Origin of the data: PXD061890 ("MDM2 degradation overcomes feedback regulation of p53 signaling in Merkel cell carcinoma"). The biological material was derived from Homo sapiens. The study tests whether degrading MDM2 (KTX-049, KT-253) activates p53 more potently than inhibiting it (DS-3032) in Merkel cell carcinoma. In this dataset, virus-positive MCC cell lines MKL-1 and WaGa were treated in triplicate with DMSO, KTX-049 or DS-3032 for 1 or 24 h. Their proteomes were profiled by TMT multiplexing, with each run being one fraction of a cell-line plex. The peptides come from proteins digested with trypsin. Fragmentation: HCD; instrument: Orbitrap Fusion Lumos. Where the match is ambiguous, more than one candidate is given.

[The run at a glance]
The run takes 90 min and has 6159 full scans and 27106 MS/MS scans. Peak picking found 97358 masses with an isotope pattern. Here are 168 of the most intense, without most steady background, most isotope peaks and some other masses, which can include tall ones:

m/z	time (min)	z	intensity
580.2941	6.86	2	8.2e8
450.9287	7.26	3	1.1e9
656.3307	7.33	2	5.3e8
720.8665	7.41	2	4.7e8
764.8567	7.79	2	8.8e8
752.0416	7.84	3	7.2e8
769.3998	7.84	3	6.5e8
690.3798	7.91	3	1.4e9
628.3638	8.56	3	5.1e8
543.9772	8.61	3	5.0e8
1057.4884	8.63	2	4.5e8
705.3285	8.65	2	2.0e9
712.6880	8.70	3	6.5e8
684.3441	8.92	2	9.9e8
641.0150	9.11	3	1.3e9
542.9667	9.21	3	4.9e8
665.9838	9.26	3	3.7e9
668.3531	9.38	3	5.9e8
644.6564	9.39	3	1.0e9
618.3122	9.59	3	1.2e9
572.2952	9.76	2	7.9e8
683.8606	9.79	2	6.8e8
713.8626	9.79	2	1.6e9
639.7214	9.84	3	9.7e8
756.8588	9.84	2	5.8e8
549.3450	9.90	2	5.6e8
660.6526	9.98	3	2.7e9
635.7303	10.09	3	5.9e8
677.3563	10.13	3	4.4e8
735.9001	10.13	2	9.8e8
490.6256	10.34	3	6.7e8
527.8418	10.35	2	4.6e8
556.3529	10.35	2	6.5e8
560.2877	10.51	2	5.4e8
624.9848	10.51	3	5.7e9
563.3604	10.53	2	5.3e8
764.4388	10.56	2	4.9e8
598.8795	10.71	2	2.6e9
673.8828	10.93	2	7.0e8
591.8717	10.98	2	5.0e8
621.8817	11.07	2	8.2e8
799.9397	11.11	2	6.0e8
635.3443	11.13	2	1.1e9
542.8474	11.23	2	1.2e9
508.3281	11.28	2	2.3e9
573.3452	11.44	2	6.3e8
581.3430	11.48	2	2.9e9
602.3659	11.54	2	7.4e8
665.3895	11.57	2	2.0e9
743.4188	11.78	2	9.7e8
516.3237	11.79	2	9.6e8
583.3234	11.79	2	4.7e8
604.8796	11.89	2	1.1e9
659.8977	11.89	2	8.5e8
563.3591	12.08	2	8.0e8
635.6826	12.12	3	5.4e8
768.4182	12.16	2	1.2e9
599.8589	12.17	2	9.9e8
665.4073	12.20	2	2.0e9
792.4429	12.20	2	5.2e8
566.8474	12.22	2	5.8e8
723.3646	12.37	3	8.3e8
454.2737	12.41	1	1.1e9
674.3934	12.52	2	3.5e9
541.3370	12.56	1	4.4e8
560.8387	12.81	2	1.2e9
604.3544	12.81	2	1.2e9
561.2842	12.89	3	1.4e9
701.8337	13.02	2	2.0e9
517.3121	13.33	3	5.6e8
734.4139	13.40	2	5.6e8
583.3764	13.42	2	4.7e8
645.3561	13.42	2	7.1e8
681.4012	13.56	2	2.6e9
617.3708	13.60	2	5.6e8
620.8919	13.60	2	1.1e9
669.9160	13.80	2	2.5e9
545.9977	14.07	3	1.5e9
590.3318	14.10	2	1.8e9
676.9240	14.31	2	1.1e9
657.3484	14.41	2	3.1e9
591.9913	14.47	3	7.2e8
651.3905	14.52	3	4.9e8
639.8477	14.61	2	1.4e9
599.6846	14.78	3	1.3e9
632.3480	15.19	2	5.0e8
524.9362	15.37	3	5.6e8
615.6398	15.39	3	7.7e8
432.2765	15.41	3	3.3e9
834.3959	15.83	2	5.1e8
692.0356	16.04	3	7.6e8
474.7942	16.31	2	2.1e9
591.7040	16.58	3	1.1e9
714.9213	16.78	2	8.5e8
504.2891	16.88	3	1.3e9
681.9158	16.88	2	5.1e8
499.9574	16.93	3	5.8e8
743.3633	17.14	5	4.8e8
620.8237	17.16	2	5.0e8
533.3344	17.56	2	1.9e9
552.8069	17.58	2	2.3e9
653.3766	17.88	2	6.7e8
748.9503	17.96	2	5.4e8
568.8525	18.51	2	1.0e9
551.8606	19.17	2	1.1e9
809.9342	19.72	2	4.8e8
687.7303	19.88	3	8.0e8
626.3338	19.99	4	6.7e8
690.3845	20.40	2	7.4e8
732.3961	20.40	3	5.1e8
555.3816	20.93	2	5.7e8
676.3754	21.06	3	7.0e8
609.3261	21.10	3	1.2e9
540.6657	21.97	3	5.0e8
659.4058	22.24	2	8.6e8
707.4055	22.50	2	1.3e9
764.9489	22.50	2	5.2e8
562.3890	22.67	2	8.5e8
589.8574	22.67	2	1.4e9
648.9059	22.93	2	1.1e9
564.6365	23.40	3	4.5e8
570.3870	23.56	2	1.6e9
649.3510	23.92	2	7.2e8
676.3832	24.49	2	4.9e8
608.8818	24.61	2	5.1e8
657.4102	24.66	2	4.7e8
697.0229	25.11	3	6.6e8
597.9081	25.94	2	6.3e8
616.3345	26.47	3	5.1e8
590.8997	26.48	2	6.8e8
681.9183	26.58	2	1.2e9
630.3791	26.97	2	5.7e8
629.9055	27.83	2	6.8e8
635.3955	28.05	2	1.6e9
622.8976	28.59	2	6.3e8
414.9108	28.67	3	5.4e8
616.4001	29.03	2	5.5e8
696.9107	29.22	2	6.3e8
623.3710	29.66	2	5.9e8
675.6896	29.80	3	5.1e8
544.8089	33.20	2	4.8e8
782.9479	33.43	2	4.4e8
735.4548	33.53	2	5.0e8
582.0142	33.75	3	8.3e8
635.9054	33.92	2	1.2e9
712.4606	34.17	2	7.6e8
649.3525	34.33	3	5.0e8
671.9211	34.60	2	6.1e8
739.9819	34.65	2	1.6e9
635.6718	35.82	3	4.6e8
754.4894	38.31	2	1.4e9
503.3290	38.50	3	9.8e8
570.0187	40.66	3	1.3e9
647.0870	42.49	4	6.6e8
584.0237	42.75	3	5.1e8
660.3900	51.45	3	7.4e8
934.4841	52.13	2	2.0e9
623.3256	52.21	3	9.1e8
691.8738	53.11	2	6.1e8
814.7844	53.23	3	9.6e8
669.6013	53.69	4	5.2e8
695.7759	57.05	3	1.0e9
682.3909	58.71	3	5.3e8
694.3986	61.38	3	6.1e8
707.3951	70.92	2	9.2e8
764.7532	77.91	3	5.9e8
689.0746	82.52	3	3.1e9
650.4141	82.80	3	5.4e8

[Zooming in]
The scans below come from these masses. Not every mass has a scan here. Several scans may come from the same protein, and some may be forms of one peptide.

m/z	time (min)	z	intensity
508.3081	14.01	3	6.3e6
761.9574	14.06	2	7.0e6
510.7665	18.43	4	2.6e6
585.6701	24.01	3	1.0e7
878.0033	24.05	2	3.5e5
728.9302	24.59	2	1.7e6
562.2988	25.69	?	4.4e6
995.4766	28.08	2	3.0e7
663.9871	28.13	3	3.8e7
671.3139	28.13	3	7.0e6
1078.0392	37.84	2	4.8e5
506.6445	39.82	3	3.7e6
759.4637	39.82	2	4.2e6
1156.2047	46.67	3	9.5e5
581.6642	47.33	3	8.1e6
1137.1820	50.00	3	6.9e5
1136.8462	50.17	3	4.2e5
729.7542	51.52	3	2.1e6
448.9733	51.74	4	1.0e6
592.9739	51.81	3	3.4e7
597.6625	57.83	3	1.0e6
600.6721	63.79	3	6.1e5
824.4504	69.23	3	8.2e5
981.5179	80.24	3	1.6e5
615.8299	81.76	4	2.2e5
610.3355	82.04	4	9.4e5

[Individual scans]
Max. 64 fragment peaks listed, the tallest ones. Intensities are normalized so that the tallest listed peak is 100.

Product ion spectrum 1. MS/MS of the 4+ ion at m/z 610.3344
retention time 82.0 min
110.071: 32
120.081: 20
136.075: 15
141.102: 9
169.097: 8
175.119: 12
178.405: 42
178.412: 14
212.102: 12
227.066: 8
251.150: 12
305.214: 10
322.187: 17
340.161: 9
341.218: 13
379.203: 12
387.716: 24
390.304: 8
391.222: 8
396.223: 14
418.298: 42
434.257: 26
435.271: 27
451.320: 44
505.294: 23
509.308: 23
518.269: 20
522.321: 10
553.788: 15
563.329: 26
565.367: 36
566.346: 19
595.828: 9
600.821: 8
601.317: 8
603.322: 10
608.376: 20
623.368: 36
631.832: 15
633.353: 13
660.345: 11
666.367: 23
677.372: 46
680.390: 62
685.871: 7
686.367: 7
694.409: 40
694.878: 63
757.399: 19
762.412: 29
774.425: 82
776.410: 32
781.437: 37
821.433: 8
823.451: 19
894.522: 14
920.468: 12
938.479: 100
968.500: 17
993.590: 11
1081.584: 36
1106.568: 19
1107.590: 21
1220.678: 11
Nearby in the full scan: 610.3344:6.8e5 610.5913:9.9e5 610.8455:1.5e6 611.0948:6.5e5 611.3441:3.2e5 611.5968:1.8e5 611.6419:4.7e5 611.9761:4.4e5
Peptide call: [TMTpro]-EAQTSFLHLGYLPNQLFR (99%)
Labelled peaks: 110.071 -> imm. H | 120.081 -> imm. F | 136.075 -> imm. Y | 175.119 -> y(1) | 212.102 -> internal PN | 251.150 -> internal LH | 305.214 -> whole tag | 322.187 -> y(2) | 340.161 -> internal PNQ | 379.203 -> y(6)-NH3(2+) | 387.716 -> y(6)(2+) | 434.257 -> b(1) | 435.271 -> y(3) | 505.294 -> b(2) | 563.329 -> y(4) | 600.821 -> b(8)-H2O(2+) | 601.317 -> b(8)-NH3(2+) | 633.353 -> b(3) | 660.345 -> y(5)-NH3 | 666.367 -> b(9)(2+) | 677.372 -> y(5) | 685.871 -> b(10)-H2O(2+) | 686.367 -> b(10)-NH3(2+) | 694.878 -> b(10)(2+) | 757.399 -> y(6)-NH3 | 774.425 -> y(6) | 776.410 -> b(11)(2+) | 821.433 -> b(5) | 968.500 -> b(6) | 1081.584 -> b(7) | 1107.590 -> y(9) | 1220.678 -> y(10)

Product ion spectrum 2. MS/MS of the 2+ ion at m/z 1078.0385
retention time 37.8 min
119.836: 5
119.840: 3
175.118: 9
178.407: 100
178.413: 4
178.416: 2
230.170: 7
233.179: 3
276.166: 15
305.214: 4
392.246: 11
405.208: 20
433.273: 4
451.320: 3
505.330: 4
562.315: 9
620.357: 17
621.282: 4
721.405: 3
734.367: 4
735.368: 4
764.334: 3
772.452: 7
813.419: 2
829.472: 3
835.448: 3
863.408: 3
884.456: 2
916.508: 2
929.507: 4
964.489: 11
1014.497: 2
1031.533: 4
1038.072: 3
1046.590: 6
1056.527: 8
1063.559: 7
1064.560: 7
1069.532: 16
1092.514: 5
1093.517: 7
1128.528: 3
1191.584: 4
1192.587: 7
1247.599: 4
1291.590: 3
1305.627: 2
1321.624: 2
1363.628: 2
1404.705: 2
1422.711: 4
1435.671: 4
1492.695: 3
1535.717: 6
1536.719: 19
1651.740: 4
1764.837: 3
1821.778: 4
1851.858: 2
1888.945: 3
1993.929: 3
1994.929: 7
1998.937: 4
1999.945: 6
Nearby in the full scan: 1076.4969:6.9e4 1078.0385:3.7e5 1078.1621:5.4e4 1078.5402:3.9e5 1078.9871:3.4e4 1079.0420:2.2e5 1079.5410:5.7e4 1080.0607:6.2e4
Peptide call: [TMTpro]-SLDTNEVTQEITDETR (99%)
Labelled peaks: 175.118 -> y(1) | 276.166 -> y(2) | 305.214 -> whole tag | 392.246 -> b(1) | 405.208 -> y(3) | 505.330 -> b(2) | 620.357 -> b(3) | 621.282 -> y(5) | 721.405 -> b(4) | 734.367 -> y(6) | 835.448 -> b(5) | 863.408 -> y(7) | 964.489 -> b(6) | 1063.559 -> b(7) | 1064.560 -> b(7) 13C | 1069.532 -> parent-NH3(2+) | 1092.514 -> y(9) | 1093.517 -> y(9) 13C | 1191.584 -> y(10) | 1535.717 -> y(13)

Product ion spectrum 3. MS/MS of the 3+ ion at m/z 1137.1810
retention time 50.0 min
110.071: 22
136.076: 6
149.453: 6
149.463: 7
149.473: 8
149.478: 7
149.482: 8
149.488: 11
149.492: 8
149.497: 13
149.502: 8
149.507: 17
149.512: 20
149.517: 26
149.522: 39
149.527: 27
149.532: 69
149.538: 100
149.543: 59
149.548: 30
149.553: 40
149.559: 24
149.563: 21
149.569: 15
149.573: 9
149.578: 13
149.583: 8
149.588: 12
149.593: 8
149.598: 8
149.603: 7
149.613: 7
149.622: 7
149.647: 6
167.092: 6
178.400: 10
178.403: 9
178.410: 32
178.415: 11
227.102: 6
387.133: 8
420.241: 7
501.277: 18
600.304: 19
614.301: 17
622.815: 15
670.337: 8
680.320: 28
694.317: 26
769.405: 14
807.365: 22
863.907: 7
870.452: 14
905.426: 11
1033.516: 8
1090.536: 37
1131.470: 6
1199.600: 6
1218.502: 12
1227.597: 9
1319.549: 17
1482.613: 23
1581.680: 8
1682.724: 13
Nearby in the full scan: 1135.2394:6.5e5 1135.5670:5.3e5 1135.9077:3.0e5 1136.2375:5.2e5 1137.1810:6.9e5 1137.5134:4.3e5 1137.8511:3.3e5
Peptide call: [TMTpro]-DYSVTYGHC[Carbamidomethyl]PEITVYTSC[Carbamidomethyl]C[Carbamidomethyl]YFPSAAR with an M+1 precursor (99%)
Labelled peaks: 110.071 -> imm. H | 136.076 -> imm. Y | 387.133 -> internal C[Carbamidomethyl]PE | 420.241 -> b(1) | 501.277 -> y(5) | 614.301 -> b(8)(2+) | 670.337 -> b(3) | 694.317 -> b(9)(2+) | 769.405 -> b(4) | 807.365 -> b(11)(2+) | 863.907 -> b(12)(2+) | 870.452 -> b(5) | 905.426 -> b(13)-H2O(2+) | 1033.516 -> b(6) | 1090.536 -> b(7) | 1131.470 -> y(9) | 1199.600 -> a(8) | 1218.502 -> y(10) | 1227.597 -> b(8) | 1319.549 -> y(11) | 1482.613 -> y(12) | 1581.680 -> y(13) | 1682.724 -> y(14)

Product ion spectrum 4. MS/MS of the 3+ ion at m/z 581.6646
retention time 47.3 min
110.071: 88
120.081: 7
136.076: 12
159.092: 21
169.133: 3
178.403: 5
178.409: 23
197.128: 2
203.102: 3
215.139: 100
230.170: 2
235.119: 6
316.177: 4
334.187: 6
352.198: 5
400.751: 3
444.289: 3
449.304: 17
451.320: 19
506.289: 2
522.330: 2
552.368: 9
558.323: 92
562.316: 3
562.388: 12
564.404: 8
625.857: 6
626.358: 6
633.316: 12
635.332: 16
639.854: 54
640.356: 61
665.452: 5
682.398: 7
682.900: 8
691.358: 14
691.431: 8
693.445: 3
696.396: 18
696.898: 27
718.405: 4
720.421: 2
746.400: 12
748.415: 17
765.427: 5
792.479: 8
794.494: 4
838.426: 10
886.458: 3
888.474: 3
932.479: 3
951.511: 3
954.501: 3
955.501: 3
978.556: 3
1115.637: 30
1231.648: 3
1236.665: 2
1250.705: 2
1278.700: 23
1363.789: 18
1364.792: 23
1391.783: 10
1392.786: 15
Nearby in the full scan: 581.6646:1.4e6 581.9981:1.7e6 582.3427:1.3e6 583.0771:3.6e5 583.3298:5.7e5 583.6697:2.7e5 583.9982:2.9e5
Peptide call: [TMTpro]-RPIELSDYIHPV (60%)
Labelled peaks: 110.071 -> imm. H | 136.076 -> imm. Y | 197.128 -> y(2)-H2O | 215.139 -> y(2) | 235.119 -> internal HP | 334.187 -> y(3)-H2O | 352.198 -> y(3) | 400.751 -> b(4)(2+) | 558.323 -> b(7)(2+) | 639.854 -> b(8)(2+) | 640.356 -> b(8)(2+) 13C | 696.396 -> b(9)(2+) | 696.898 -> b(9)(2+) 13C | 1115.637 -> b(7) | 1250.705 -> a(8) | 1278.700 -> b(8) | 1363.789 -> a(9) | 1364.792 -> a(9) 13C | 1391.783 -> b(9) | 1392.786 -> b(9) 13C

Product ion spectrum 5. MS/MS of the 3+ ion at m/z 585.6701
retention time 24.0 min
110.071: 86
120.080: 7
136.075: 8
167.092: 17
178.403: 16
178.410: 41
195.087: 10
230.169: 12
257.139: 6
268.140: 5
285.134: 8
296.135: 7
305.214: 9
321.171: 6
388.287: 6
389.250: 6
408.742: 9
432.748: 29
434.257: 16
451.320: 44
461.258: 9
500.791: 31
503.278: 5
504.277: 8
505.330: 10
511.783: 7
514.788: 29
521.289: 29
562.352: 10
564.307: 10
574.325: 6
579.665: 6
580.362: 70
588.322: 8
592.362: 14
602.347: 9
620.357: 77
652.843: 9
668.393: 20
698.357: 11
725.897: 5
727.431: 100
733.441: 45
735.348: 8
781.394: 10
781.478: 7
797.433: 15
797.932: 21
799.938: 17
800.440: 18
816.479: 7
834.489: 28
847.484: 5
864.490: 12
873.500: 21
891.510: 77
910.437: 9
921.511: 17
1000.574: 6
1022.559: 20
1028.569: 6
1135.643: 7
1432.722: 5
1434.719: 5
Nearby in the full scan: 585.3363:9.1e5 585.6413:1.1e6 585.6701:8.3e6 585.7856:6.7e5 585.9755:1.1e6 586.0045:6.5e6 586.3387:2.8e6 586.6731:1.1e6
Peptide call: [TMTpro]-ESVITGHFEK[TMTpro] (99%)
Labelled peaks: 110.071 -> imm. H | 120.080 -> imm. F | 167.092 -> internal GH-CO | 195.087 -> internal GH | 257.139 -> internal HF-CO | 285.134 -> internal HF | 296.135 -> internal TGH | 305.214 -> whole tag | 432.748 -> y(4)(2+) | 434.257 -> b(1) | 451.320 -> y(1) | 461.258 -> y(5)(2+) | 503.278 -> b(2)-H2O | 511.783 -> y(6)(2+) | 514.788 -> b(7)(2+) | 521.289 -> b(2) | 562.352 -> y(2)-H2O | 579.665 -> parent-H2O(3+) | 580.362 -> y(2) | 588.322 -> b(8)(2+) | 592.362 -> a(3) | 602.347 -> b(3)-H2O | 620.357 -> b(3) | 652.843 -> b(9)(2+) | 727.431 -> y(3) | 733.441 -> b(4) | 816.479 -> b(5)-H2O | 834.489 -> b(5) | 864.490 -> y(4) | 873.500 -> b(6)-H2O | 891.510 -> b(6) | 921.511 -> y(5) | 1000.574 -> a(7) | 1022.559 -> y(6) | 1028.569 -> b(7) | 1135.643 -> y(7)

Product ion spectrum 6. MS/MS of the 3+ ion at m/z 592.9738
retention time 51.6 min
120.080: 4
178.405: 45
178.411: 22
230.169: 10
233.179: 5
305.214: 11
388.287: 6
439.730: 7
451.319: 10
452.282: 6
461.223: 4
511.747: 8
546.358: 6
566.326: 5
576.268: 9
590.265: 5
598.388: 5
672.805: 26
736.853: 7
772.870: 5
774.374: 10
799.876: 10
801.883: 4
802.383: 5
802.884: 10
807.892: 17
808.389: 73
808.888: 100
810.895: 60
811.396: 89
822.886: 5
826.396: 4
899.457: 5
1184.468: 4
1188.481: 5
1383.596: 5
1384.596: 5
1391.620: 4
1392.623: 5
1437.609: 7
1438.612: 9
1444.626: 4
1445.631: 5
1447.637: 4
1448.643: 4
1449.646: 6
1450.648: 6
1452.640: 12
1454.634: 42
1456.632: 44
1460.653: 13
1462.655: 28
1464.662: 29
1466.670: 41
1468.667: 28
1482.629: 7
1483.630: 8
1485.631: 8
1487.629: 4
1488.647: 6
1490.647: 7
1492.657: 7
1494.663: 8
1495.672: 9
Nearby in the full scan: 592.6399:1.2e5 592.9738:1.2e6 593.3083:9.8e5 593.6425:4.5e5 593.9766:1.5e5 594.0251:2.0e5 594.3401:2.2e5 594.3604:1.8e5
Peptide call: [TMTpro]-FNFGEEEFK[TMTpro] plus a sodium ion in place of a proton (+21.982 Da), site not determined (40%)
Labelled peaks: 120.080 -> imm. F | 305.214 -> whole tag | 439.730 -> y(4)(2+) | 451.319 -> y(1) | 452.282 -> b(1) | 566.326 -> b(2) | 598.388 -> y(2) | 899.457 -> b(5)

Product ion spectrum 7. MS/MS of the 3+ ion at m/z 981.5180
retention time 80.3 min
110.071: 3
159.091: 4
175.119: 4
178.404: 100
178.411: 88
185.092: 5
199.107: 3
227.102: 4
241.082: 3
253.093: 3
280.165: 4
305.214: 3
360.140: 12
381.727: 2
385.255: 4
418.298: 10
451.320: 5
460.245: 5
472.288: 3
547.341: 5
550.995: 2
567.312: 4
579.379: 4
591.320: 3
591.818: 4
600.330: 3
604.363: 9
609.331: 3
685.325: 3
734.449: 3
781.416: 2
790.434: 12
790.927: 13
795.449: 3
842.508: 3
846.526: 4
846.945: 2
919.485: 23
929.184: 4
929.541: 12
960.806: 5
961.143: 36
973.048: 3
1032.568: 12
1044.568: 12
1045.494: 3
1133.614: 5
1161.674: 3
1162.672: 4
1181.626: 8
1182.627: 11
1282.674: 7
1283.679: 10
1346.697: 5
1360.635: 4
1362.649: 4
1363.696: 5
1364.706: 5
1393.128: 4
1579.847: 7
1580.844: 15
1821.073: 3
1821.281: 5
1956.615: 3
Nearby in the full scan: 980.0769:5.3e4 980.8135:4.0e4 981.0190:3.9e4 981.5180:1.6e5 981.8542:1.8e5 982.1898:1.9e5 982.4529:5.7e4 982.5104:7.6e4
Peptide call: [TMTpro]-IEGWELTTEPSLTHN[Deamidated]SSGLLSPLR (99%)
Labelled peaks: 110.071 -> imm. H | 159.091 -> imm. W | 175.119 -> y(1) | 305.214 -> whole tag | 385.255 -> y(3) | 418.298 -> b(1) | 472.288 -> y(4) | 547.341 -> b(2) | 591.320 -> y(11)(2+) | 591.818 -> y(11)(2+) 13C | 604.363 -> b(3) | 781.416 -> y(15)-H2O(2+) | 790.434 -> b(4) | 842.508 -> y(8) | 919.485 -> b(5) | 929.541 -> y(9) | 1032.568 -> b(6) | 1044.568 -> y(10) | 1133.614 -> b(7) | 1181.626 -> y(11) | 1182.627 -> y(11) 13C | 1282.674 -> y(12) | 1283.679 -> y(12) 13C | 1363.696 -> b(9) | 1364.706 -> b(9) 13C | 1579.847 -> y(15)

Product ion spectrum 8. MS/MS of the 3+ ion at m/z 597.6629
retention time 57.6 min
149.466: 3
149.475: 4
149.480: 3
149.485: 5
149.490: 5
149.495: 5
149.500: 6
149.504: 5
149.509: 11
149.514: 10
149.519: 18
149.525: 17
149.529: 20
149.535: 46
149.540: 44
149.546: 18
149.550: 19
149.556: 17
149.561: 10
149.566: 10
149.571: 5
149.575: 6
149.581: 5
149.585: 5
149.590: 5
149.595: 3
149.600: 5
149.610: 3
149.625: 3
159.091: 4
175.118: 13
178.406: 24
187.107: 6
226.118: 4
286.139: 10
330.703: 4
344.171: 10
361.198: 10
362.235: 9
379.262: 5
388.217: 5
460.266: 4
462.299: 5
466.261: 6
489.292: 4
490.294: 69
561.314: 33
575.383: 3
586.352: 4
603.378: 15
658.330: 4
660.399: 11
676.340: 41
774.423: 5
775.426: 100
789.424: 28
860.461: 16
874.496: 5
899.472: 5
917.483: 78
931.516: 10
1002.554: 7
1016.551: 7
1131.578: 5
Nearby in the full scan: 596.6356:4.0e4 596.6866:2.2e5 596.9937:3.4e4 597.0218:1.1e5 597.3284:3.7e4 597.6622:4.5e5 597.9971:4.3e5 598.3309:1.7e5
Peptide call: [TMTpro]-GQLGDVGALDTVWR (99%)
Labelled peaks: 159.091 -> imm. W | 175.118 -> y(1) | 286.139 -> internal LGD | 344.171 -> y(2)-NH3 | 361.198 -> y(2) | 362.235 -> b(1) | 460.266 -> y(3) | 462.299 -> a(2) | 490.294 -> b(2) | 561.314 -> y(4) | 575.383 -> a(3) | 586.352 -> b(3)-NH3 | 603.378 -> b(3) | 658.330 -> y(5)-H2O | 660.399 -> b(4) | 676.340 -> y(5) | 775.426 -> b(5) | 789.424 -> y(6) | 860.461 -> y(7) | 874.496 -> b(6) | 899.472 -> y(8)-H2O | 917.483 -> y(8) | 931.516 -> b(7) | 1002.554 -> b(8) | 1016.551 -> y(9) | 1131.578 -> y(10)

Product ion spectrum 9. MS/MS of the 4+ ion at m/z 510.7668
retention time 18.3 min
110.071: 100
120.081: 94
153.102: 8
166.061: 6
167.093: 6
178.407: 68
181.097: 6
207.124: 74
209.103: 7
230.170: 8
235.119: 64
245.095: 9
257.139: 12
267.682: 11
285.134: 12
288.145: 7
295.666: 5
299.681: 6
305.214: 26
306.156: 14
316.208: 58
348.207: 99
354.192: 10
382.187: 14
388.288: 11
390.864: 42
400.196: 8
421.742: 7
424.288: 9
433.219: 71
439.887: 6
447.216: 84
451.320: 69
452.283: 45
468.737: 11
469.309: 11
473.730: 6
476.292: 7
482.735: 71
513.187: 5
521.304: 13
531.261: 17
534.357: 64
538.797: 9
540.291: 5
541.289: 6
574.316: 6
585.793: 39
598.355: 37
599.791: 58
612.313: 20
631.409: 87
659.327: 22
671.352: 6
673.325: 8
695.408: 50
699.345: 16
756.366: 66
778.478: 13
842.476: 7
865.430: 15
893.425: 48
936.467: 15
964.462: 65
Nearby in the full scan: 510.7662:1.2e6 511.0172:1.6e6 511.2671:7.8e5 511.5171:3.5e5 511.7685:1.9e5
Peptide call: [TMTpro]-FC[Carbamidomethyl]SGHAPHFPM[Oxidation]K[TMTpro] (99%)
Labelled peaks: 110.071 -> imm. H | 120.081 -> imm. F | 207.124 -> internal PH-CO | 209.103 -> internal HA | 235.119 -> internal PH | 245.095 -> internal PM[Oxidation] | 257.139 -> internal HF-CO | 267.682 -> y(2)-CH4SO(2+) | 285.134 -> internal HF | 299.681 -> y(2)(2+) | 305.214 -> whole tag | 306.156 -> internal HAP | 316.208 -> y(3)-CH4SO(2+) | 348.207 -> y(3)(2+) | 382.187 -> internal PHF | 400.196 -> b(8)(3+) | 421.742 -> y(4)(2+) | 424.288 -> a(1) | 447.216 -> b(5)(2+) | 451.320 -> y(1) | 452.283 -> b(1) | 473.730 -> b(6)-H2O(2+) | 482.735 -> b(6)(2+) | 531.261 -> b(7)(2+) | 534.357 -> y(2)-CH4SO | 538.797 -> y(6)(2+) | 574.316 -> y(7)(2+) | 598.355 -> y(2) | 599.791 -> b(8)(2+) | 612.313 -> b(2) | 631.409 -> y(3)-CH4SO | 671.352 -> y(9)(2+) | 673.325 -> b(9)(2+) | 695.408 -> y(3) | 699.345 -> b(3) | 756.366 -> b(4) | 778.478 -> y(4)-CH4SO | 842.476 -> y(4) | 865.430 -> a(5) | 893.425 -> b(5) | 936.467 -> a(6) | 964.462 -> b(6)

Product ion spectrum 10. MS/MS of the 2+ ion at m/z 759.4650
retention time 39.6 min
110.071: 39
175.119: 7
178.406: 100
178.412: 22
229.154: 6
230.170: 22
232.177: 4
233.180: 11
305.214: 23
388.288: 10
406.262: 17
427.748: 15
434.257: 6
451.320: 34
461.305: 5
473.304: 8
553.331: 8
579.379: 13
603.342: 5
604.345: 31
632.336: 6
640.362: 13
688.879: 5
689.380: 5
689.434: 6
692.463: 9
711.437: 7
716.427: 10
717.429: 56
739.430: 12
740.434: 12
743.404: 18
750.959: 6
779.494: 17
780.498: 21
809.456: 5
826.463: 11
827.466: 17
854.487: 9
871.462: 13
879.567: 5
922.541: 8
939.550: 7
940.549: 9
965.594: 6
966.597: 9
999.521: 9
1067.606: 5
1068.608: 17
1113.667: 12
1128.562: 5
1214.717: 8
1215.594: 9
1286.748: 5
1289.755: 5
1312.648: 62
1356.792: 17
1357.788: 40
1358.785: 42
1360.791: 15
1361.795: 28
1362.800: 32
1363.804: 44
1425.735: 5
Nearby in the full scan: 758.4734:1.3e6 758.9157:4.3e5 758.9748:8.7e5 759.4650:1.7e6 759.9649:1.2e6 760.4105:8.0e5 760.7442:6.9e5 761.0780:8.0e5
Peptide call: [TMTpro]-TFSVSLQK[TMTpro] (99%)
Labelled peaks: 305.214 -> whole tag | 406.262 -> b(1) | 451.320 -> y(1) | 553.331 -> b(2) | 579.379 -> y(2) | 640.362 -> b(3) | 692.463 -> y(3) | 711.437 -> a(4) | 739.430 -> b(4) | 779.494 -> y(4) | 826.463 -> b(5) | 939.550 -> b(6) | 965.594 -> y(6) | 1067.606 -> b(7)

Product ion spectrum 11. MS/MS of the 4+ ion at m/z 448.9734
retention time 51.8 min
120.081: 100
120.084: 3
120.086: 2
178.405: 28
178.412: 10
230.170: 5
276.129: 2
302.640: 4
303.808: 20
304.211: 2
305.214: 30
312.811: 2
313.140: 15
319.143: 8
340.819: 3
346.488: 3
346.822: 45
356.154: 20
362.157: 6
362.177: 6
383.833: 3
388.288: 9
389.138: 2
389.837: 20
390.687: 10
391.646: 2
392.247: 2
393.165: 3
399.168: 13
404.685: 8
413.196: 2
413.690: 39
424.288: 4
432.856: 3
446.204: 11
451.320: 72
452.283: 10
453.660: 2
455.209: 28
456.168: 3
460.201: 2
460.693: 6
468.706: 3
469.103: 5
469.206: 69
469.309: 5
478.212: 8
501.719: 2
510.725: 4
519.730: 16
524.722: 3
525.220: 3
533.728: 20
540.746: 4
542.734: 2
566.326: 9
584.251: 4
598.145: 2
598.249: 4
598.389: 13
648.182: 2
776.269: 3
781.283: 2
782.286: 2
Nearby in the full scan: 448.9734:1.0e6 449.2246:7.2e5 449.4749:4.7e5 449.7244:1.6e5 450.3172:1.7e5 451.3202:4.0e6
Peptide call: [TMTpro]-FNFGEEEFK[TMTpro] with a calcium ion in place of two protons (+37.947 Da); the site is not settled (90%)
Labelled peaks: 120.081 -> imm. F | 305.214 -> whole tag | 424.288 -> a(1) | 451.320 -> y(1) | 452.283 -> b(1) | 540.746 -> y(6)(2+) | 566.326 -> b(2) | 598.389 -> y(2)

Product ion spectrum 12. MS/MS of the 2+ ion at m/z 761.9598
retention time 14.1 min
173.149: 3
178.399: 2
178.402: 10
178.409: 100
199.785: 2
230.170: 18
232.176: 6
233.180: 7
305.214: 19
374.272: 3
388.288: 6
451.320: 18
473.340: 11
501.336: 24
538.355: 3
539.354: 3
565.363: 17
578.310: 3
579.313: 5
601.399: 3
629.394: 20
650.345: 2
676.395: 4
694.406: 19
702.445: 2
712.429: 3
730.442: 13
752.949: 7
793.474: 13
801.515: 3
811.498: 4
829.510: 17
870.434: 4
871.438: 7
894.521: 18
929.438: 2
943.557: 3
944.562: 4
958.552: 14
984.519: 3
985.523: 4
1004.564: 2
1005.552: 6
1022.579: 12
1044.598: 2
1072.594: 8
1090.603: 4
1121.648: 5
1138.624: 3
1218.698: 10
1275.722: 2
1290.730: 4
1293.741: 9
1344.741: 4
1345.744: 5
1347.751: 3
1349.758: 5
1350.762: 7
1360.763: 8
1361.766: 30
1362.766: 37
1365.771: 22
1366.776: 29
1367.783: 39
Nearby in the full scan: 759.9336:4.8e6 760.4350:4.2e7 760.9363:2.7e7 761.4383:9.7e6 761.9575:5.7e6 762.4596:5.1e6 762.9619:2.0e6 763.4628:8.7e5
Peptide call: [TMTpro]-PVQTVENK[TMTpro] (99%)
Labelled peaks: 305.214 -> whole tag | 374.272 -> a(1) | 451.320 -> y(1) | 473.340 -> a(2) | 501.336 -> b(2) | 565.363 -> y(2) | 601.399 -> a(3) | 629.394 -> b(3) | 676.395 -> y(3)-H2O | 694.406 -> y(3) | 702.445 -> a(4) | 712.429 -> b(4)-H2O | 730.442 -> b(4) | 752.949 -> parent-H2O(2+) | 793.474 -> y(4) | 801.515 -> a(5) | 811.498 -> b(5)-H2O | 829.510 -> b(5) | 894.521 -> y(5) | 958.552 -> b(6) | 1004.564 -> y(6)-H2O | 1005.552 -> y(6)-NH3 | 1022.579 -> y(6) | 1044.598 -> a(7) | 1072.594 -> b(7) | 1121.648 -> y(7)

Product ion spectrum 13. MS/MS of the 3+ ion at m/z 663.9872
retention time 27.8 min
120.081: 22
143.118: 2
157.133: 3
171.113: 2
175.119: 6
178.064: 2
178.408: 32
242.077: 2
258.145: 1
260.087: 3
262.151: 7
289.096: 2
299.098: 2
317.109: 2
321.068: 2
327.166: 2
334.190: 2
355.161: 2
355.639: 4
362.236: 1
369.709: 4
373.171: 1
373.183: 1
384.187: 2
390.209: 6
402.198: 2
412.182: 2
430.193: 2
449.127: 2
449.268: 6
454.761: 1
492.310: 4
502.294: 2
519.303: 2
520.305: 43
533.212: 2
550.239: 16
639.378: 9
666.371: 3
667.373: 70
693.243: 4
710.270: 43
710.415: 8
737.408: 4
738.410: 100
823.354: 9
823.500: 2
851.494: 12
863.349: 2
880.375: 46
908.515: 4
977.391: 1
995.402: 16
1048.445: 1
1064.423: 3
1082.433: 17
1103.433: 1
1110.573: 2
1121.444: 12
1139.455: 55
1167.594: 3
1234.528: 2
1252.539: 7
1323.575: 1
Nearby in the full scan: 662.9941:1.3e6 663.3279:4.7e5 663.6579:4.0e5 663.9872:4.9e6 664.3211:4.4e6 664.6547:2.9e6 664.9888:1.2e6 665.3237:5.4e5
Peptide call: [TMTpro]-GSAFAIGSDGLC[Carbamidomethyl]C[Carbamidomethyl]QSR (99%)
Labelled peaks: 120.081 -> imm. F | 143.118 -> internal IG-CO | 171.113 -> internal IG | 175.119 -> y(1) | 242.077 -> internal GSD-H2O | 258.145 -> internal IGS | 260.087 -> internal GSD | 262.151 -> y(2) | 289.096 -> internal C[Carbamidomethyl]Q | 317.109 -> internal GSDG | 321.068 -> internal C[Carbamidomethyl]C[Carbamidomethyl] | 355.639 -> y(5)(2+) | 362.236 -> b(1) | 373.171 -> internal IGSD | 373.183 -> y(3)-NH3 | 390.209 -> y(3) | 412.182 -> y(6)(2+) | 449.127 -> internal C[Carbamidomethyl]C[Carbamidomethyl]Q | 449.268 -> b(2) | 492.310 -> a(3) | 502.294 -> b(3)-H2O | 520.305 -> b(3) | 533.212 -> y(4)-NH3 | 550.239 -> y(4) | 639.378 -> a(4) | 667.373 -> b(4) | 693.243 -> y(5)-NH3 | 710.270 -> y(5) | 710.415 -> a(5) | 738.410 -> b(5) | 823.354 -> y(6) | 823.500 -> a(6) | 851.494 -> b(6) | 863.349 -> y(7)-NH3 | 880.375 -> y(7) | 908.515 -> b(7) | 977.391 -> y(8)-H2O | 995.402 -> y(8) | 1064.423 -> y(9)-H2O | 1082.433 -> y(9) | 1110.573 -> b(9) | 1121.444 -> y(10)-H2O | 1139.455 -> y(10) | 1167.594 -> b(10) | 1234.528 -> y(11)-H2O | 1252.539 -> y(11) | 1323.575 -> y(12)

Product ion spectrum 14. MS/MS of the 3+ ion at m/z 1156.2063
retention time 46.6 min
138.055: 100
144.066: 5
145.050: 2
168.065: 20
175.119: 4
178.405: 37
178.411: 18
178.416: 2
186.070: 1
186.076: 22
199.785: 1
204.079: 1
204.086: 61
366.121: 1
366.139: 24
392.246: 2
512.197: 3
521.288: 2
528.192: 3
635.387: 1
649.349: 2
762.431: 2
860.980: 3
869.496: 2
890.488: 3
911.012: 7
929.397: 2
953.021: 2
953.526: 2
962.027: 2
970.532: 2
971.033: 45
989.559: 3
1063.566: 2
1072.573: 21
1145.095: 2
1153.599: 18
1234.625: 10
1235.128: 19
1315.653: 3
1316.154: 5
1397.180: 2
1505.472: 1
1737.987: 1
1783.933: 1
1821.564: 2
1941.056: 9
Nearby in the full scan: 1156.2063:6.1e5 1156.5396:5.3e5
Peptide call: [TMTpro]-SEGAIQVN[Glycan:HexNAc3Hex6Fuc1]FTLVR with an M+1 precursor (90%)
Labelled peaks: 138.055 -> HexNAc fragment oxonium | 144.066 -> HexNAc fragment oxonium | 168.065 -> HexNAc-2H2O oxonium | 175.119 -> y(1) | 186.076 -> HexNAc-H2O oxonium | 204.086 -> HexNAc oxonium | 366.139 -> HexHexNAc oxonium | 392.246 -> b(1) | 512.197 -> HexHexNAcFuc oxonium | 521.288 -> b(2) | 528.192 -> Hex2HexNAc oxonium | 635.387 -> y(5) | 649.349 -> b(4) | 762.431 -> b(5) | 869.496 -> Y0(2+) | 890.488 -> b(6) | 971.033 -> Y1(2+) | 989.559 -> b(7) | 1072.573 -> Y2(2+) | 1153.599 -> Y3(2+) | 1234.625 -> Y4(2+) | 1235.128 -> Y4(2+) 13C | 1315.653 -> Y5(2+) | 1316.154 -> Y5(2+) 13C | 1737.987 -> Y0 | 1941.056 -> Y1

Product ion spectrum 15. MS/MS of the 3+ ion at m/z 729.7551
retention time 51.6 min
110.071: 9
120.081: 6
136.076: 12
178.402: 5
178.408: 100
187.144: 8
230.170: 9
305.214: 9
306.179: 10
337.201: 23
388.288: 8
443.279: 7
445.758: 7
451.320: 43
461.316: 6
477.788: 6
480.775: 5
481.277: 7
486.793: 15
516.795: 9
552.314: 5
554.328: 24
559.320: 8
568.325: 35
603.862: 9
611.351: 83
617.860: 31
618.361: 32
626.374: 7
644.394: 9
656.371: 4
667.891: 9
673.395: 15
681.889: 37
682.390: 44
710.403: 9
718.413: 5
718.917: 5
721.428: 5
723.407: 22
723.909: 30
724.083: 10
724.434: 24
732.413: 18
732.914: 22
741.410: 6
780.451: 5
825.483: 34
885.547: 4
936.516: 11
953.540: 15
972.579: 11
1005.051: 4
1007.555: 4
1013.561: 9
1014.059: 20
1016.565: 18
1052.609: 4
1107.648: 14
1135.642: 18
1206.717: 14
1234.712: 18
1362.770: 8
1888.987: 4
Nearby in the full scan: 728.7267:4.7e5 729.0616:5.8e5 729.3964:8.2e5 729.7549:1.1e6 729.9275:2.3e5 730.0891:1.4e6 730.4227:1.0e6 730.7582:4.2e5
Peptide call: [TMTpro]-RPDLVSYVQTLC[Carbamidomethyl]K[TMTpro] (99%)
Labelled peaks: 136.076 -> imm. Y | 305.214 -> whole tag | 306.179 -> y(2)(2+) | 337.201 -> b(3)(2+) | 443.279 -> b(5)(2+) | 451.320 -> y(1) | 461.316 -> b(1) | 477.788 -> b(6)-H2O(2+) | 486.793 -> b(6)(2+) | 559.320 -> b(7)-H2O(2+) | 568.325 -> b(7)(2+) | 611.351 -> y(2) | 617.860 -> b(8)(2+) | 618.361 -> b(8)(2+) 13C | 656.371 -> b(3)-NH3 | 673.395 -> b(3) | 681.889 -> b(9)(2+) | 682.390 -> b(9)(2+) 13C | 723.407 -> b(10)-H2O(2+) | 723.909 -> b(10)-H2O(2+) 13C | 724.083 -> parent-NH3(3+) | 724.434 -> y(3) | 732.413 -> b(10)(2+) | 732.914 -> b(10)(2+) 13C | 825.483 -> y(4) | 885.547 -> b(5) | 936.516 -> y(5)-NH3 | 953.540 -> y(5) | 972.579 -> b(6) | 1052.609 -> y(6) | 1107.648 -> a(7) | 1135.642 -> b(7) | 1206.717 -> a(8) | 1234.712 -> b(8) | 1362.770 -> b(9)

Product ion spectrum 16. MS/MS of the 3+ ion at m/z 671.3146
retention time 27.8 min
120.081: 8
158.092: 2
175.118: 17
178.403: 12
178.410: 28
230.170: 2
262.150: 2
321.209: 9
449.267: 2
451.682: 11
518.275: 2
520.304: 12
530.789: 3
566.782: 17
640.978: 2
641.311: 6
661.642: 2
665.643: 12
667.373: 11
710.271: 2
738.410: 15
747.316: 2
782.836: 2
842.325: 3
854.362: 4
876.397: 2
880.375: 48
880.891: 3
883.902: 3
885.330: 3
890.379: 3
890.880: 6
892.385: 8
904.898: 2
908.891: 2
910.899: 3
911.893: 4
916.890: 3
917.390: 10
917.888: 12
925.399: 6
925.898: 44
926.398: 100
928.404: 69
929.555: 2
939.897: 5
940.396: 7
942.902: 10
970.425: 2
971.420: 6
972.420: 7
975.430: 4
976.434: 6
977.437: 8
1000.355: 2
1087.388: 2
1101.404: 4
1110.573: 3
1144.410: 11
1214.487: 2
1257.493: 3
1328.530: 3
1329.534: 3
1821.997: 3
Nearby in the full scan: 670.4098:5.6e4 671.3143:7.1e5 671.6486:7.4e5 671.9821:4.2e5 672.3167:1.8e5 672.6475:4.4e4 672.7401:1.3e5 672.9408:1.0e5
Compared with scan 13, this peptide measures about 21.98 Da heavier. Recurring here: that scan's b(2), b(3), b(4), b(5), y(1), y(2), y(5) and y(7).
Peptide call: [TMTpro]-GSAFAIGSDGLC[Carbamidomethyl]C[Carbamidomethyl]QSR with a sodium ion in place of a proton (+21.982 Da) (unlocalised) (90%)
Labelled peaks: 120.081 -> imm. F | 158.092 -> y(1)-NH3 | 175.118 -> y(1) | 262.150 -> y(2) | 449.267 -> b(2) | 520.304 -> b(3) | 665.643 -> parent-NH3(3+) | 667.373 -> b(4) | 710.271 -> y(5) | 738.410 -> b(5) | 880.375 -> y(7) | 1000.355 -> y(8)-NH3 | 1087.388 -> y(9)-NH3 | 1144.410 -> y(10)-NH3 | 1257.493 -> y(11)-NH3 | 1328.530 -> y(12)-NH3 | 1329.534 -> y(12)-NH3 13C

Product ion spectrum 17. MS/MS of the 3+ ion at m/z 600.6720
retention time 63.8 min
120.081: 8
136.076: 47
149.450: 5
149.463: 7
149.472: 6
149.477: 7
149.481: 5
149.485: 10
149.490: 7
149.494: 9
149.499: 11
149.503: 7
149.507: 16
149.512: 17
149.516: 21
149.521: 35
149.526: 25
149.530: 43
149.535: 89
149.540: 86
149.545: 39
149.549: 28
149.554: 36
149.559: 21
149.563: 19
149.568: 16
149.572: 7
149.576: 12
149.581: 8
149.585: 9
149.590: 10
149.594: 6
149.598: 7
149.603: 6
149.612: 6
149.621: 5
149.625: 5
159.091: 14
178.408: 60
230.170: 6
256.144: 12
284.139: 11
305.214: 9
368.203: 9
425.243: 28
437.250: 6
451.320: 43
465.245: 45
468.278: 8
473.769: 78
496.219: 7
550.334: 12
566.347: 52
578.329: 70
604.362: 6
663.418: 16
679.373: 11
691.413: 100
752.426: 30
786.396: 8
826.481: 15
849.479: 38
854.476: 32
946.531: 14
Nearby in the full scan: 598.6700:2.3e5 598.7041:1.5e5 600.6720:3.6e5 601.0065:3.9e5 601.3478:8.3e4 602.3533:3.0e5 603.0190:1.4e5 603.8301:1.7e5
Peptide call: [TMTpro]-C[Carbamidomethyl]LLYPPWDK[TMTpro] (99%)
Labelled peaks: 136.076 -> imm. Y | 159.091 -> imm. W | 256.144 -> internal PW-CO | 284.139 -> internal PW | 305.214 -> whole tag | 368.203 -> y(3)-NH3(2+) | 425.243 -> y(4)(2+) | 437.250 -> a(1) | 451.320 -> y(1) | 465.245 -> b(1) | 473.769 -> y(5)(2+) | 496.219 -> internal PPWD | 550.334 -> a(2) | 566.347 -> y(2) | 578.329 -> b(2) | 663.418 -> a(3) | 691.413 -> b(3) | 752.426 -> y(3) | 826.481 -> a(4) | 849.479 -> y(4) | 854.476 -> b(4) | 946.531 -> y(5)

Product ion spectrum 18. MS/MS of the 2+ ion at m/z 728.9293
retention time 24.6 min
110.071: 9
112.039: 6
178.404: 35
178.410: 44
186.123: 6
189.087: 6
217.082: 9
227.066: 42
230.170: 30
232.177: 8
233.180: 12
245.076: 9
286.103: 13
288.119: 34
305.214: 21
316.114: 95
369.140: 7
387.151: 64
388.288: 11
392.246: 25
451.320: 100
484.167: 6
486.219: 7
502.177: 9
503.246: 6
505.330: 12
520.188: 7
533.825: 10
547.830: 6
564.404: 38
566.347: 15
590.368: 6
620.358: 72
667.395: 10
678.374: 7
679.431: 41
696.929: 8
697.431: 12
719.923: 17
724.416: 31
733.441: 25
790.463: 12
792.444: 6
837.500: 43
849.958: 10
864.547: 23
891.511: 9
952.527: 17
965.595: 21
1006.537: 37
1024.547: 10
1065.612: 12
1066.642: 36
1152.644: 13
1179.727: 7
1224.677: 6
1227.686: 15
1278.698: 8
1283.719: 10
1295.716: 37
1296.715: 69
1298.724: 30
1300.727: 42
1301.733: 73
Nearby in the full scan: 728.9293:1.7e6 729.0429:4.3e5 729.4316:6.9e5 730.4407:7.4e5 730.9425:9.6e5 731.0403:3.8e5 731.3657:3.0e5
Peptide call: [TMTpro]-SLDLGTDK[TMTpro] (99%)
Labelled peaks: 305.214 -> whole tag | 392.246 -> b(1) | 451.320 -> y(1) | 505.330 -> b(2) | 566.347 -> y(2) | 620.358 -> b(3) | 667.395 -> y(3) | 719.923 -> parent-H2O(2+) | 724.416 -> y(4) | 733.441 -> b(4) | 790.463 -> b(5) | 837.500 -> y(5) | 891.511 -> b(6) | 952.527 -> y(6) | 1006.537 -> b(7) | 1065.612 -> y(7)

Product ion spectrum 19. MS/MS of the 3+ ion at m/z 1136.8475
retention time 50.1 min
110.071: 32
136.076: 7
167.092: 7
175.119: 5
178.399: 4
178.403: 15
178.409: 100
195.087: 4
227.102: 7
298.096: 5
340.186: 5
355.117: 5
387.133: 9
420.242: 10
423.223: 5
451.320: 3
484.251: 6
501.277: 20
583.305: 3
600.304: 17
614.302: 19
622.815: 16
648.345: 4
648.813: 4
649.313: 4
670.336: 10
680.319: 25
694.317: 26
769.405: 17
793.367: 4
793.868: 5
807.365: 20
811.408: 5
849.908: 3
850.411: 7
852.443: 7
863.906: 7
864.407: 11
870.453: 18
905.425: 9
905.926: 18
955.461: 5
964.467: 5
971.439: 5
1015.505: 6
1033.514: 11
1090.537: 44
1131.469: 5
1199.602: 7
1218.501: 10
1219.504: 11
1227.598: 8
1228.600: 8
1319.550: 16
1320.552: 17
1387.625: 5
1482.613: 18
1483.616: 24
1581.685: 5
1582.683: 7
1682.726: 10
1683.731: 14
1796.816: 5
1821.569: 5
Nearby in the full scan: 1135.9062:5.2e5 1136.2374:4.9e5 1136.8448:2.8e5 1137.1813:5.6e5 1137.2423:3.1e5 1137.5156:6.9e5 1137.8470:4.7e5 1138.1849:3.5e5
Peptide call: [TMTpro]-DYSVTYGHC[Carbamidomethyl]PEITVYTSC[Carbamidomethyl]C[Carbamidomethyl]YFPSAAR (99%)
Labelled peaks: 110.071 -> imm. H | 136.076 -> imm. Y | 167.092 -> internal GH-CO | 175.119 -> y(1) | 195.087 -> internal GH | 227.102 -> internal PE | 298.096 -> internal HC[Carbamidomethyl] | 340.186 -> internal PEI | 355.117 -> internal GHC[Carbamidomethyl] | 387.133 -> internal C[Carbamidomethyl]PE | 420.242 -> b(1) | 484.251 -> y(5)-NH3 | 501.277 -> y(5) | 583.305 -> b(2) | 614.302 -> b(8)(2+) | 648.345 -> y(6) | 670.336 -> b(3) | 694.317 -> b(9)(2+) | 769.405 -> b(4) | 807.365 -> b(11)(2+) | 811.408 -> y(7) | 852.443 -> b(5)-H2O | 863.906 -> b(12)(2+) | 864.407 -> b(12)(2+) 13C | 870.453 -> b(5) | 905.425 -> b(13)-H2O(2+) | 905.926 -> b(13)-H2O(2+) 13C | 971.439 -> y(8) | 1015.505 -> b(6)-H2O | 1033.514 -> b(6) | 1090.537 -> b(7) | 1131.469 -> y(9) | 1199.602 -> a(8) | 1218.501 -> y(10) | 1219.504 -> y(10) 13C | 1227.598 -> b(8) | 1228.600 -> b(8) 13C | 1319.550 -> y(11) | 1320.552 -> y(11) 13C | 1387.625 -> b(9) | 1482.613 -> y(12) | 1483.616 -> y(12) 13C | 1581.685 -> y(13) | 1582.683 -> y(13) 13C | 1682.726 -> y(14) | 1683.731 -> y(14) 13C

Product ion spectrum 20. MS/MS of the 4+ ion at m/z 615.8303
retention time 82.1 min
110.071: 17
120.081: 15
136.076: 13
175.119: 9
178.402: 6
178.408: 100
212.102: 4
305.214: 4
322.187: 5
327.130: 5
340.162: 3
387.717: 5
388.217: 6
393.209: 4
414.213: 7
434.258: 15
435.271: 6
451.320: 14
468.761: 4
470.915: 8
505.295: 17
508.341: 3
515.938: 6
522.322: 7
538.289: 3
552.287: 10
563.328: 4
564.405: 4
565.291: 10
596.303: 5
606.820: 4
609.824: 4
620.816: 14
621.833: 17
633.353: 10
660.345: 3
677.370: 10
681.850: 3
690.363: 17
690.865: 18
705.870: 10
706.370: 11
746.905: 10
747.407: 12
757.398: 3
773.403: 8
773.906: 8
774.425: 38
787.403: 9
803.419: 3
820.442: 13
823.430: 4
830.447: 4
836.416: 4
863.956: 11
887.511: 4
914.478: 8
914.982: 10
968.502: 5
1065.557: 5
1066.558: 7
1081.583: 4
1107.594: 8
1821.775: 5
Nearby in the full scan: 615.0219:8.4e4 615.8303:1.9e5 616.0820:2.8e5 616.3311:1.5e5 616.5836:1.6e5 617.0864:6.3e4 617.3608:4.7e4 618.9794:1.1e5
Peptide call: no confident match

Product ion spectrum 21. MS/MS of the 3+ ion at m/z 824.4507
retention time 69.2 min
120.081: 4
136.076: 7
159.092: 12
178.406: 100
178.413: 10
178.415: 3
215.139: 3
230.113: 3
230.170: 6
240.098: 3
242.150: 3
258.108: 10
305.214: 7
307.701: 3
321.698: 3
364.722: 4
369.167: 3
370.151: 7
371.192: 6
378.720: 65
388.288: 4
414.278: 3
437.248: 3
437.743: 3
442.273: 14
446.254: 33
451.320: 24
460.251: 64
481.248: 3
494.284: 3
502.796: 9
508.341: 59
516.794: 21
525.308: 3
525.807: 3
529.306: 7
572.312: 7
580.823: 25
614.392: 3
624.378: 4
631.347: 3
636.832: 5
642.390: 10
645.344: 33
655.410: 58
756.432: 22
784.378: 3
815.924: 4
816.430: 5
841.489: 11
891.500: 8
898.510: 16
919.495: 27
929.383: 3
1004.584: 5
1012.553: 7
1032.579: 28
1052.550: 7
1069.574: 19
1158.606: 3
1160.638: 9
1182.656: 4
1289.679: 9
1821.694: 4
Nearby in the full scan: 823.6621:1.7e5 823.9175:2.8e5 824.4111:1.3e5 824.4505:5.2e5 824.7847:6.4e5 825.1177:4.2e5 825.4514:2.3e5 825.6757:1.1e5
Peptide call: [TMTpro]-HSLNYIQEIGNGWFGK[TMTpro] (99%)
Labelled peaks: 120.081 -> imm. F | 136.076 -> imm. Y | 159.092 -> imm. W | 230.113 -> internal QE-CO | 240.098 -> internal QE-H2O | 242.150 -> internal IQ | 258.108 -> internal QE | 305.214 -> whole tag | 321.698 -> b(3)(2+) | 371.192 -> internal IQE | 378.720 -> b(4)(2+) | 414.278 -> a(1) | 442.273 -> b(1) | 451.320 -> y(1) | 460.251 -> b(5)(2+) | 508.341 -> y(2) | 516.794 -> b(6)(2+) | 529.306 -> b(2) | 572.312 -> b(7)-NH3(2+) | 580.823 -> b(7)(2+) | 614.392 -> a(3) | 624.378 -> b(3)-H2O | 636.832 -> b(8)-NH3(2+) | 642.390 -> b(3) | 645.344 -> b(8)(2+) | 655.410 -> y(3) | 756.432 -> b(4) | 815.924 -> b(12)(2+) | 816.430 -> b(12)(2+) 13C | 841.489 -> y(4) | 891.500 -> a(5) | 898.510 -> y(5) | 919.495 -> b(5) | 1004.584 -> a(6) | 1012.553 -> y(6) | 1032.579 -> b(6) | 1052.550 -> y(7)-NH3 | 1069.574 -> y(7) | 1160.638 -> b(7) | 1182.656 -> y(8) | 1289.679 -> b(8)

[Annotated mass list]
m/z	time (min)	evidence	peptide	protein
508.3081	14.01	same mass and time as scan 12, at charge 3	[TMTpro]-PVQTVENK[TMTpro]	CPD
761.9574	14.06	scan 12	[TMTpro]-PVQTVENK[TMTpro]	CPD
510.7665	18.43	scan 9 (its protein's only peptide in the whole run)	[TMTpro]-FC[Carbamidomethyl]SGHAPHFPM[Oxidation]K[TMTpro]	STRIP1 (rests on one peptide)
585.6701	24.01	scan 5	[TMTpro]-ESVITGHFEK[TMTpro]	LMTK2
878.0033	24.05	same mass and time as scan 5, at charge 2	[TMTpro]-ESVITGHFEK[TMTpro]	LMTK2
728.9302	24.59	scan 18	[TMTpro]-SLDLGTDK[TMTpro]	DDX1
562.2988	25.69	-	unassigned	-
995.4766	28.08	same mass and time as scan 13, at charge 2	[TMTpro]-GSAFAIGSDGLC[Carbamidomethyl]C[Carbamidomethyl]QSR	DDX1
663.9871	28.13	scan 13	[TMTpro]-GSAFAIGSDGLC[Carbamidomethyl]C[Carbamidomethyl]QSR	DDX1
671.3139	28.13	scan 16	[TMTpro]-GSAFAIGSDGLC[Carbamidomethyl]C[Carbamidomethyl]QSR plus a sodium ion in place of a proton (+21.982 Da), site not determined	DDX1
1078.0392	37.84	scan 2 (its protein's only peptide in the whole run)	[TMTpro]-SLDTNEVTQEITDETR	MAP4K2 (rests on one peptide)
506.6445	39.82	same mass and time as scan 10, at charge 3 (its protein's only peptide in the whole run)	[TMTpro]-TFSVSLQK[TMTpro]	EXOC6 (rests on one peptide)
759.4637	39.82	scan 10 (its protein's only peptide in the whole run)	[TMTpro]-TFSVSLQK[TMTpro]	EXOC6 (rests on one peptide)
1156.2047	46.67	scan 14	[TMTpro]-SEGAIQVN[Glycan:HexNAc3Hex6Fuc1]FTLVR with an M+1 precursor	CPD
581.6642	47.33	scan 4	[TMTpro]-RPIELSDYIHPV (uncertain)	F2 of Bos taurus, a contaminant, if the peptide is right
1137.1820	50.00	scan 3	[TMTpro]-DYSVTYGHC[Carbamidomethyl]PEITVYTSC[Carbamidomethyl]C[Carbamidomethyl]YFPSAAR with an M+1 precursor	CPD
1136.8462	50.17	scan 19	[TMTpro]-DYSVTYGHC[Carbamidomethyl]PEITVYTSC[Carbamidomethyl]C[Carbamidomethyl]YFPSAAR	CPD
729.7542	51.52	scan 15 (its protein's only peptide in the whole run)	[TMTpro]-RPDLVSYVQTLC[Carbamidomethyl]K[TMTpro]	NEUROD2 (rests on one peptide)
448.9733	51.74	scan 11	[TMTpro]-FNFGEEEFK[TMTpro] and a calcium ion in place of two protons (+37.947 Da), position not fixed by the fragments	DDX1
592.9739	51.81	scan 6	[TMTpro]-FNFGEEEFK[TMTpro] plus a sodium ion in place of a proton (+21.982 Da), site not determined (only a guess)	DDX1, if the peptide is right
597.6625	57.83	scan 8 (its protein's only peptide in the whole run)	[TMTpro]-GQLGDVGALDTVWR	PTPN23 (rests on one peptide)
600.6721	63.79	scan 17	[TMTpro]-C[Carbamidomethyl]LLYPPWDK[TMTpro]	F2 of Bos taurus, a contaminant
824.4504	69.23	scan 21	[TMTpro]-HSLNYIQEIGNGWFGK[TMTpro]	LMTK2
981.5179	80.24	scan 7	[TMTpro]-IEGWELTTEPSLTHN[Deamidated]SSGLLSPLR	LTN1
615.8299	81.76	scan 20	unassigned	-
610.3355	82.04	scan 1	[TMTpro]-EAQTSFLHLGYLPNQLFR	DDX1

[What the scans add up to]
- Scans 1, 11, 13, 16 and 18: 4 peptides of ATP-dependent RNA helicase DDX1 (DDX1, Q92499). These scans cover residues 99-114, 155-162, 240-248 and 721-738 of its 740 residues. Scan 6 may belong here too.
- Scans 3, 12, 14 and 19: 3 peptides of Carboxypeptidase D (CPD, O75976). These scans cover residues 860-872, 1109-1116 and 1167-1192 of its 1380 residues.
- Scans 5 and 21: 2 peptides of Serine/threonine-protein kinase LMTK2 (LMTK2, Q8IWU2). These scans cover residues 135-150 and 678-687 of its 1503 residues.